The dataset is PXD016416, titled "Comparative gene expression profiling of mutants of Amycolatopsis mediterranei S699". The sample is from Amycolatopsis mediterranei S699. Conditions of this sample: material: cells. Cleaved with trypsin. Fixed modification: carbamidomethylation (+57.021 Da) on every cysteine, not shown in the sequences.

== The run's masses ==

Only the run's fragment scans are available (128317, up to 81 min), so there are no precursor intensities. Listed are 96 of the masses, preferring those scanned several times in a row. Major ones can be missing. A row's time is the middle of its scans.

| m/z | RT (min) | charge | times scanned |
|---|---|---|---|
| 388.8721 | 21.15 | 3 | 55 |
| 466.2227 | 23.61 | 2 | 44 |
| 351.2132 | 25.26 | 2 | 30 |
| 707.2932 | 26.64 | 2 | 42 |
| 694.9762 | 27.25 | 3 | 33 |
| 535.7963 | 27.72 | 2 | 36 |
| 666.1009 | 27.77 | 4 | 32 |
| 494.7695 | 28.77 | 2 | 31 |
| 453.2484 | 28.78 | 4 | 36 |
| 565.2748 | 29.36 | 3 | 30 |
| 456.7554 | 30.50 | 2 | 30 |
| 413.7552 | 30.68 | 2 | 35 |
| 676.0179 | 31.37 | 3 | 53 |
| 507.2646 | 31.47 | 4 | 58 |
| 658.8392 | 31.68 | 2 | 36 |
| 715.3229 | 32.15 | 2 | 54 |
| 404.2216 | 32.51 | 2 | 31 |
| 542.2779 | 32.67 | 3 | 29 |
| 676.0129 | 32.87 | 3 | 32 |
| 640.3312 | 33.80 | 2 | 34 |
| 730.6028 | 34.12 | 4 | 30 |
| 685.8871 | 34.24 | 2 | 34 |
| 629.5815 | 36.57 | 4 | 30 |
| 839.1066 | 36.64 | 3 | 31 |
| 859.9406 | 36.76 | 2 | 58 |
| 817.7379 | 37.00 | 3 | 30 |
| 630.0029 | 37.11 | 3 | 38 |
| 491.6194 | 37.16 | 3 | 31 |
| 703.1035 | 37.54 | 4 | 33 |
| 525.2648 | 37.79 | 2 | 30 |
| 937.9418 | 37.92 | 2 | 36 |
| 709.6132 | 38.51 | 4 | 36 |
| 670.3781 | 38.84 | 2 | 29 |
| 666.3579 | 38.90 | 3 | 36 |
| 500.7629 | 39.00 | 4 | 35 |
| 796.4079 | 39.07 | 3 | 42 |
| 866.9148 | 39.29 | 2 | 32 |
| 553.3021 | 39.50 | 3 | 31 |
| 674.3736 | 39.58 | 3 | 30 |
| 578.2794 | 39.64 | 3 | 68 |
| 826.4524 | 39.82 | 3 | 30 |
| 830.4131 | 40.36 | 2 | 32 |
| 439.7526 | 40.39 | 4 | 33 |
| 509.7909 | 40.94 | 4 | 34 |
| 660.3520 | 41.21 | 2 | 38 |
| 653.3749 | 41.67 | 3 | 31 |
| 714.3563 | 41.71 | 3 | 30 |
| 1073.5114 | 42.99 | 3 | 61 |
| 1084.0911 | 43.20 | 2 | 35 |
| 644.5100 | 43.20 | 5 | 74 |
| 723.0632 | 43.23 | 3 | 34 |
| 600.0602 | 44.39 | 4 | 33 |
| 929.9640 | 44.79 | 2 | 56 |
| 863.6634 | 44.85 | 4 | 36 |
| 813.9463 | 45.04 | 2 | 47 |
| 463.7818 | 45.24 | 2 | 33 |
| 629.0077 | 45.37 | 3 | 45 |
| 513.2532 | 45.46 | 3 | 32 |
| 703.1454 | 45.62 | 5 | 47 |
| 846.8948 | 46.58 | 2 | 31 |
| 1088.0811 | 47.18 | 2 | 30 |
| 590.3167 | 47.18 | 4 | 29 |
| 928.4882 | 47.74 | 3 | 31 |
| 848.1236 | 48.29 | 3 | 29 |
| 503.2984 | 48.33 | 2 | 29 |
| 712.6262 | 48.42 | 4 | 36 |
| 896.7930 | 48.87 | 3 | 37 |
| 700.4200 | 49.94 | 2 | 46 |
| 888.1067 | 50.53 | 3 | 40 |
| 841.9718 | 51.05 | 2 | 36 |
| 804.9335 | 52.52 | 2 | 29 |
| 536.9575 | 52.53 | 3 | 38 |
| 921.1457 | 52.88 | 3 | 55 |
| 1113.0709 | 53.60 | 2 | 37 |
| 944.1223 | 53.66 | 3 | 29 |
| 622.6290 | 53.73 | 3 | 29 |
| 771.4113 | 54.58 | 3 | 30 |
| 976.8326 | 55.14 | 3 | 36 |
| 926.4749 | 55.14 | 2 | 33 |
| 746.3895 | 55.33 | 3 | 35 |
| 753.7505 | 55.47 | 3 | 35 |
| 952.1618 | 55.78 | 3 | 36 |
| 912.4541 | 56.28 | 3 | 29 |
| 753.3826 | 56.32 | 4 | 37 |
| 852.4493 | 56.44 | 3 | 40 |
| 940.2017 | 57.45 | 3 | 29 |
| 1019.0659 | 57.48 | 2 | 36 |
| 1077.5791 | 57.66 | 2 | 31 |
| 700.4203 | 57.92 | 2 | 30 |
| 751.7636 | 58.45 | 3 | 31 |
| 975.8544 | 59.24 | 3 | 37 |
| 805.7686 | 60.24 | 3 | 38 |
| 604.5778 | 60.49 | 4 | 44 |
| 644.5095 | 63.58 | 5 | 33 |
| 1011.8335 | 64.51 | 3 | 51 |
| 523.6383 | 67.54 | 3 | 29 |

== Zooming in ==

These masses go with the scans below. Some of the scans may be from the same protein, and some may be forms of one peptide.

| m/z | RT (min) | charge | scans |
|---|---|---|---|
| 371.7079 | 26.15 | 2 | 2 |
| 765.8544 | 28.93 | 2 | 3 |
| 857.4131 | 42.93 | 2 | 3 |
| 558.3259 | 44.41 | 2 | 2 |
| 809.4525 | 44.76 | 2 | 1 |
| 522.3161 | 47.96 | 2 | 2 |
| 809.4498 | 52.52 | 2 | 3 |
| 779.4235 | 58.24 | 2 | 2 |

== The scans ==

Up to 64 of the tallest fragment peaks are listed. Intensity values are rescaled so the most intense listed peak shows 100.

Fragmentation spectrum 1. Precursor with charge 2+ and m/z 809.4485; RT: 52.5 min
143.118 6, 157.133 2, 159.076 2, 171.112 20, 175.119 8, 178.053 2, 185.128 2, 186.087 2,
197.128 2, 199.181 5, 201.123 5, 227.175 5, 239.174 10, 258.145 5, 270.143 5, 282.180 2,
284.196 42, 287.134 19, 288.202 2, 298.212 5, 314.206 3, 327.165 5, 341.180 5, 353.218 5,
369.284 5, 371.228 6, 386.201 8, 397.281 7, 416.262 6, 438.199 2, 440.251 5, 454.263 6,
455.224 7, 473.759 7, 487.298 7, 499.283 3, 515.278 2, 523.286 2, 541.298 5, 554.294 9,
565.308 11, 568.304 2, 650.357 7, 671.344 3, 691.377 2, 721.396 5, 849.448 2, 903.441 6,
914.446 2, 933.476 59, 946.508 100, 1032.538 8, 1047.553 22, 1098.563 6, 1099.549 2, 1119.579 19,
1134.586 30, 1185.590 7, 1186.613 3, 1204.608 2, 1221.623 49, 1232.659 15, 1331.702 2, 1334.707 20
Peak annotations: 175.119 (y1), 288.202 (y2), 416.262 (y4), 487.298 (y5), 650.357 (y6), 721.396 (y7), 849.448 (y8), 946.508 (y9), 473.759 (y9^2+), 1047.553 (y10), 1134.586 (y11), 1221.623 (y12), 1334.707 (y13), 171.112 (b2), 284.196 (b3), 397.281 (b4), 515.278 (y10-H2O^2+), 1204.608 (y12-NH3), 143.118 (a2), 369.284 (a4), 157.133 (internal AI-CO), 185.128 (internal AI), 199.181 (internal IL-CO), 201.123 (internal LS), 227.175 (internal IL), 298.212 (internal AIL), 314.206 (internal ILS), 327.165 (internal TPQ)
Proposed peptides:
#1 VAILSSTPQAYAGALR	high, 99%
Source protein: NADH-dependent dihydrogenase (RAM_03140, A0A9R0U632)
Further peaks fit a co-eluting peptide: TGQVLSVPVGDGYLGR/2 at m/z 809.43, with 159.076 (b2), 287.134 (b3), 386.201 (b4), 499.283 (b5), 565.308 (y5), 933.476 (y9), 1032.538 (y10), 1119.579 (y11), 1232.659 (y12)

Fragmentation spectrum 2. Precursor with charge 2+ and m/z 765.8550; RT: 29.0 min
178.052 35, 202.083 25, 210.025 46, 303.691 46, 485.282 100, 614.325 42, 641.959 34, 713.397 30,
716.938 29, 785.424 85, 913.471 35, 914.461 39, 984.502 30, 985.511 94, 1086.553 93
Peak annotations: 485.282 (y5), 614.325 (y6), 713.397 (y7), 913.471 (y9), 984.502 (y10), 202.083 (b2)
Proposed peptides:
#1 NSDETAEAVEPAAAR	fairly high, 90%
Source protein: Phosphoribose diphosphate:decaprenyl-phosphate phosphoribosyltransferase (RAM_01145, A0A9R0U5N5)

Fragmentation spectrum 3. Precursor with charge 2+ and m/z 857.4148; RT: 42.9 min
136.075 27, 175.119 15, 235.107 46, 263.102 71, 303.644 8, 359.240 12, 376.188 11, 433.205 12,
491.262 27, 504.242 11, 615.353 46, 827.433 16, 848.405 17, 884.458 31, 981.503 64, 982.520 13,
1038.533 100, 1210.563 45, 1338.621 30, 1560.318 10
Peak annotations: 175.119 (y1), 359.240 (y3), 615.353 (y6), 827.433 (y8), 884.458 (y9), 981.503 (y10), 491.262 (y10^2+), 1038.533 (y11), 1210.563 (y13), 1338.621 (y15), 263.102 (b2), 376.188 (b3), 433.205 (b4), 504.242 (b5), 235.107 (a2), 848.405 (precursor-H2O^2+)
Proposed peptides:
#1 DFLGAGDGPGPDGQAALR	high, 99%
Source protein: NADH-dependent dihydrogenase (RAM_03140, A0A9R0U632)

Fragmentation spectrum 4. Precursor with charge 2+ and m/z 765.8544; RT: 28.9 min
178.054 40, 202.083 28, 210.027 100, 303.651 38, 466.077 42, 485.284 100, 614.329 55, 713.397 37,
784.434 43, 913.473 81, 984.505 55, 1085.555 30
Same precursor as scan 2 and at about the same time. Shared peaks include that scan's b2, y5, y6, y7, y9 and y10.
Peak annotations: 485.284 (y5), 614.329 (y6), 713.397 (y7), 784.434 (y8), 913.473 (y9), 984.505 (y10), 1085.555 (y11), 202.083 (b2)
Proposed peptides:
#1 NSDETAEAVEPAAAR	high, 99%
Source protein: Phosphoribose diphosphate:decaprenyl-phosphate phosphoribosyltransferase (RAM_01145, A0A9R0U5N5)

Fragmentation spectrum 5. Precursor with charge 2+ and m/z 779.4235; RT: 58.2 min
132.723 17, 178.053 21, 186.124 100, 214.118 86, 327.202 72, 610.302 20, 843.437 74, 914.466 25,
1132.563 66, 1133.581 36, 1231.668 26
Peak annotations: 843.437 (y7), 914.466 (y8), 1132.563 (y10), 1231.668 (y11), 214.118 (b2), 327.202 (b3), 186.124 (a2), 610.302 (internal PFFAF)
Proposed peptides:
#1 NVLVFAAPFFAFSK	fairly high, 90%
Source protein: Phosphoribose diphosphate:decaprenyl-phosphate phosphoribosyltransferase (RAM_01145, A0A9R0U5N5)

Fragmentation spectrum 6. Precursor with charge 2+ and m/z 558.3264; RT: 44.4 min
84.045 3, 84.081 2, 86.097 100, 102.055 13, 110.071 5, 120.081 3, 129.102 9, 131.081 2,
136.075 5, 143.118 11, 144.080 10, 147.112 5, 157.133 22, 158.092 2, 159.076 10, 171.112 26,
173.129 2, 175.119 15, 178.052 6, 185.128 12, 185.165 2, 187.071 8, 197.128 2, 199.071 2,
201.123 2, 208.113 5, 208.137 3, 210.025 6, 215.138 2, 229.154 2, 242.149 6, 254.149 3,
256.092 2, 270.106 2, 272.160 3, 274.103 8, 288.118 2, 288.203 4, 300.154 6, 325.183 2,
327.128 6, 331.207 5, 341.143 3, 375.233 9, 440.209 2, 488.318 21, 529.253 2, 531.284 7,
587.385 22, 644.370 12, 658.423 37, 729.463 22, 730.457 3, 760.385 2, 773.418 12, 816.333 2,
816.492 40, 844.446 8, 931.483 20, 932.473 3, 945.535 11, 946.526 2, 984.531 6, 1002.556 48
Peak annotations: 175.119 (y1), 375.233 (y3), 488.318 (y4), 587.385 (y5), 658.423 (y6), 729.463 (y7), 816.492 (y8), 945.535 (y9), 1002.556 (y10), 171.112 (b2), 300.154 (b3), 158.092 (y1-NH3), 440.209 (b5-H2O), 143.118 (a2), 272.160 (a3), 131.081 (internal SA-CO), 159.076 (internal SA), 173.129 (internal TV-CO), 187.071 (internal GE), 197.128 (internal LT-H2O), 201.123 (internal TV), 215.138 (internal LT), 242.149 (internal AAV), 256.092 (internal GES-H2O), 270.106 (internal ESA-H2O), 274.103 (internal GES), 288.118 (internal ESA), 84.045 (immonium E-H2O), 86.097 (immonium L/I), 102.055 (immonium E)
Proposed peptides:
#1 IGESAAVLTVR	high, 99%
Source protein: NADH-dependent dihydrogenase (RAM_03140, A0A9R0U632)

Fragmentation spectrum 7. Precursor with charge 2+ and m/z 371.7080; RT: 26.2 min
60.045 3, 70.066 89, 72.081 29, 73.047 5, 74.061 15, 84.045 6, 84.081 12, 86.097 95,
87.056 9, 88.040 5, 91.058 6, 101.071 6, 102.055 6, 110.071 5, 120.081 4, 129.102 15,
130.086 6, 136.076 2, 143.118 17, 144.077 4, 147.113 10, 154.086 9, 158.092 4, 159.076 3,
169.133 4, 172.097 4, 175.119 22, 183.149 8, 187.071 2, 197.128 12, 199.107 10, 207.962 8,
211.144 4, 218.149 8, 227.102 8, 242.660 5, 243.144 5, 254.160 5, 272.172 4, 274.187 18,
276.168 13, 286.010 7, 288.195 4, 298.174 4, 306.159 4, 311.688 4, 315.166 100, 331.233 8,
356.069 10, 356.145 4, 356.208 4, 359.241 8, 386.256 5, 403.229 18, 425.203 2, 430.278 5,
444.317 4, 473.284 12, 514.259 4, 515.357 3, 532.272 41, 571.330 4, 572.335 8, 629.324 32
Peak annotations: no assignments
Proposed peptides: unidentified

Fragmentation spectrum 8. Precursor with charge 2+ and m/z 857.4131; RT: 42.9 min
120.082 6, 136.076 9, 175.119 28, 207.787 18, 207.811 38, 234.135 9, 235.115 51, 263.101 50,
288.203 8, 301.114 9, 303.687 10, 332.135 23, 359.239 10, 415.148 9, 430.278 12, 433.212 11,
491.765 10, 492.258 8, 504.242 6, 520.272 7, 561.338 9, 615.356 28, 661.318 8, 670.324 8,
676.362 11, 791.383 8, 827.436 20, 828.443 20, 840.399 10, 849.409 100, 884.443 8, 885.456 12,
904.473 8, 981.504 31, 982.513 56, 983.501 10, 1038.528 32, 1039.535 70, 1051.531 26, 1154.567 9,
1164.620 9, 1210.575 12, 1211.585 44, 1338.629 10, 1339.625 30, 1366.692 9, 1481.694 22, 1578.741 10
Same precursor as scan 3 and at about the same time. Shared peaks include that scan's y3, y6, y8, y9, y10, y11, y13 and y15.
Peak annotations: 175.119 (y1), 288.203 (y2), 359.239 (y3), 430.278 (y4), 615.356 (y6), 827.436 (y8), 884.443 (y9), 981.504 (y10), 1038.528 (y11), 1210.575 (y13), 1338.629 (y15), 263.101 (b2), 433.212 (b4), 504.242 (b5), 661.318 (y15-NH3^2+), 791.383 (y17-NH3^2+), 301.114 (internal DGQ), 120.082 (immonium F), 828.443 (y8 isotope)
Proposed peptides:
#1 DFLGAGDGPGPDGQAALR	high, 99%
Source protein: NADH-dependent dihydrogenase (RAM_03140, A0A9R0U632)

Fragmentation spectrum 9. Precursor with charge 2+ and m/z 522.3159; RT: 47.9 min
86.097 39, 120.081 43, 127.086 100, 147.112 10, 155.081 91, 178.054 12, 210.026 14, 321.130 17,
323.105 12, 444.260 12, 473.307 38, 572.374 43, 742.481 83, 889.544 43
Peak annotations: 147.112 (y1), 473.307 (y5), 572.374 (y6), 742.481 (y8), 889.544 (y9), 155.081 (b2), 127.086 (a2), 86.097 (immonium L/I), 120.081 (immonium F)
Proposed peptides:
#1 GPFGLVGGVIK	high, 99%
Source protein: Phosphoribose diphosphate:decaprenyl-phosphate phosphoribosyltransferase (RAM_01145, A0A9R0U5N5)

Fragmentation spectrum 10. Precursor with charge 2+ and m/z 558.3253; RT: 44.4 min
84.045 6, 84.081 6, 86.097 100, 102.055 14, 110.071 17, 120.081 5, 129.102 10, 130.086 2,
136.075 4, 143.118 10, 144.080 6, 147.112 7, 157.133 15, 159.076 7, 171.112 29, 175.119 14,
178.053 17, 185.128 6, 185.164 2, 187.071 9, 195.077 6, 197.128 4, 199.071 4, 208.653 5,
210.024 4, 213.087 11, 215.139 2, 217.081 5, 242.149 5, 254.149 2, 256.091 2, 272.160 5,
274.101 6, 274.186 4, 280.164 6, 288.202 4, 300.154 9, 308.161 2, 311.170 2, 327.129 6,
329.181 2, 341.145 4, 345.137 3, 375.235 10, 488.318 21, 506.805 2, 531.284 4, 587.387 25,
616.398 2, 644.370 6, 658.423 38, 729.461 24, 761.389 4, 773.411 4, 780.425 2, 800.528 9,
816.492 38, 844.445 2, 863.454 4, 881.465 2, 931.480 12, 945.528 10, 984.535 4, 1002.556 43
The same precursor as scan 6 and at about the same time. The peaks in common include scan 6's y3, y4, y5, y6, y7, y8, y9 and y10.
Peak annotations: 175.119 (y1), 274.186 (y2), 375.235 (y3), 488.318 (y4), 587.387 (y5), 658.423 (y6), 729.461 (y7), 816.492 (y8), 945.528 (y9), 1002.556 (y10), 171.112 (b2), 300.154 (b3), 143.118 (a2), 272.160 (a3), 159.076 (internal SA), 187.071 (internal GE), 197.128 (internal LT-H2O), 199.071 (internal ES-H2O), 215.139 (internal LT), 217.081 (internal ES), 242.149 (internal AAV), 256.091 (internal GES-H2O), 274.101 (internal GES), 329.181 (internal SAAV), 345.137 (internal GESA), 84.045 (immonium E-H2O), 86.097 (immonium L/I), 102.055 (immonium E)
Proposed peptides:
#1 IGESAAVLTVR	high, 99%
Source protein: NADH-dependent dihydrogenase (RAM_03140, A0A9R0U632)

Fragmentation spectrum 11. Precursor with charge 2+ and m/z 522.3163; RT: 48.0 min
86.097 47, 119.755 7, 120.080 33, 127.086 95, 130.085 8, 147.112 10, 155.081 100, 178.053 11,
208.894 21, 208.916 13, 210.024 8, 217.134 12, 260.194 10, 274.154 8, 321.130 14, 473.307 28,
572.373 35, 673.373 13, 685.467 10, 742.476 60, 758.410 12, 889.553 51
The same precursor as scan 9 and at about the same time. The peaks in common include that scan's b2, y1, y5, y6, y8 and y9.
Peak annotations: 147.112 (y1), 260.194 (y2), 473.307 (y5), 572.373 (y6), 685.467 (y7), 742.476 (y8), 889.553 (y9), 155.081 (b2), 130.085 (y1-NH3), 127.086 (a2), 274.154 (a3), 86.097 (immonium L/I), 120.080 (immonium F)
Proposed peptides:
#1 GPFGLVGGVIK	high, 99%
Source protein: Phosphoribose diphosphate:decaprenyl-phosphate phosphoribosyltransferase (RAM_01145, A0A9R0U5N5)

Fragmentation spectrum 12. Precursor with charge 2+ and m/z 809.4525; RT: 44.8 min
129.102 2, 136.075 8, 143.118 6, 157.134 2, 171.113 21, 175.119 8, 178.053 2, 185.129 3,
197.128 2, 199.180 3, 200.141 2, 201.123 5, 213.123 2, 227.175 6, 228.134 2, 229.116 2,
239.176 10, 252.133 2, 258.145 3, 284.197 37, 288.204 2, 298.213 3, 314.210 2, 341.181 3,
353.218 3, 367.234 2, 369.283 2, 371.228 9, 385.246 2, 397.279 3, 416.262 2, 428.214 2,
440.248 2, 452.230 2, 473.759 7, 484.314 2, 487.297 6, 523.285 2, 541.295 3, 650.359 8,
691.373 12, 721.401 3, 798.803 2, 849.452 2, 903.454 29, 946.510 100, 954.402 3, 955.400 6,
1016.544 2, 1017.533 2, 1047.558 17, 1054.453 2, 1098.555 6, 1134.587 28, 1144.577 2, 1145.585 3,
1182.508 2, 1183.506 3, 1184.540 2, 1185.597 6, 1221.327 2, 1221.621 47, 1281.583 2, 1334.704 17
Same precursor as scan 1, but 8 min earlier. The peaks in common include scan 1's y7, y8, y9, y9^2+, y10, y11, y12 and y13.
Peak annotations: 175.119 (y1), 288.204 (y2), 416.262 (y4), 487.297 (y5), 650.359 (y6), 721.401 (y7), 849.452 (y8), 946.510 (y9), 473.759 (y9^2+), 1047.558 (y10), 1134.587 (y11), 1221.621 (y12), 1334.704 (y13), 171.113 (b2), 284.197 (b3), 397.279 (b4), 484.314 (b5), 143.118 (a2), 369.283 (a4), 157.134 (internal AI-CO), 185.129 (internal AI), 199.180 (internal IL-CO), 201.123 (internal LS), 227.175 (internal IL), 298.213 (internal AIL), 314.210 (internal ILS), 385.246 (internal AILS), 136.075 (immonium Y)
Proposed peptides:
#1 VAILSSTPQAYAGALR	high, 99%
Source protein: NADH-dependent dihydrogenase (RAM_03140, A0A9R0U632)

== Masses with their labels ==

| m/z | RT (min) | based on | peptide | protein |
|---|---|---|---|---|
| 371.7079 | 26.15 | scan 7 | unknown | - |
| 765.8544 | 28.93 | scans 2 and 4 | NSDETAEAVEPAAAR | Phosphoribose diphosphate:decaprenyl-phosphate phosphoribosyltransferase (A0A9R0U5N5) |
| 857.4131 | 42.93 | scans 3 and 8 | DFLGAGDGPGPDGQAALR | NADH-dependent dihydrogenase (A0A9R0U632) |
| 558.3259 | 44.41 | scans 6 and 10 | IGESAAVLTVR | NADH-dependent dihydrogenase (A0A9R0U632) |
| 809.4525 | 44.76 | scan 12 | VAILSSTPQAYAGALR | NADH-dependent dihydrogenase (A0A9R0U632) |
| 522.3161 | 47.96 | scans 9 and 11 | GPFGLVGGVIK | Phosphoribose diphosphate:decaprenyl-phosphate phosphoribosyltransferase (A0A9R0U5N5) |
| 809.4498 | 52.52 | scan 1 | VAILSSTPQAYAGALR | NADH-dependent dihydrogenase (A0A9R0U632) |
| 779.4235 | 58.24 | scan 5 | NVLVFAAPFFAFSK | Phosphoribose diphosphate:decaprenyl-phosphate phosphoribosyltransferase (A0A9R0U5N5) |

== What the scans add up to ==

- Scans 1, 3, 6, 8, 10 and 12: 3 peptides of NADH-dependent dihydrogenase (RAM_03140, A0A9R0U632). These scans cover residues 3-18, 148-158 and 218-235 of its 255 residues.
- Scans 2, 4, 5, 9 and 11: 3 peptides of Phosphoribose diphosphate:decaprenyl-phosphate phosphoribosyltransferase (RAM_01145, A0A9R0U5N5). These scans cover residues 9-34 and 44-57 of its 316 residues.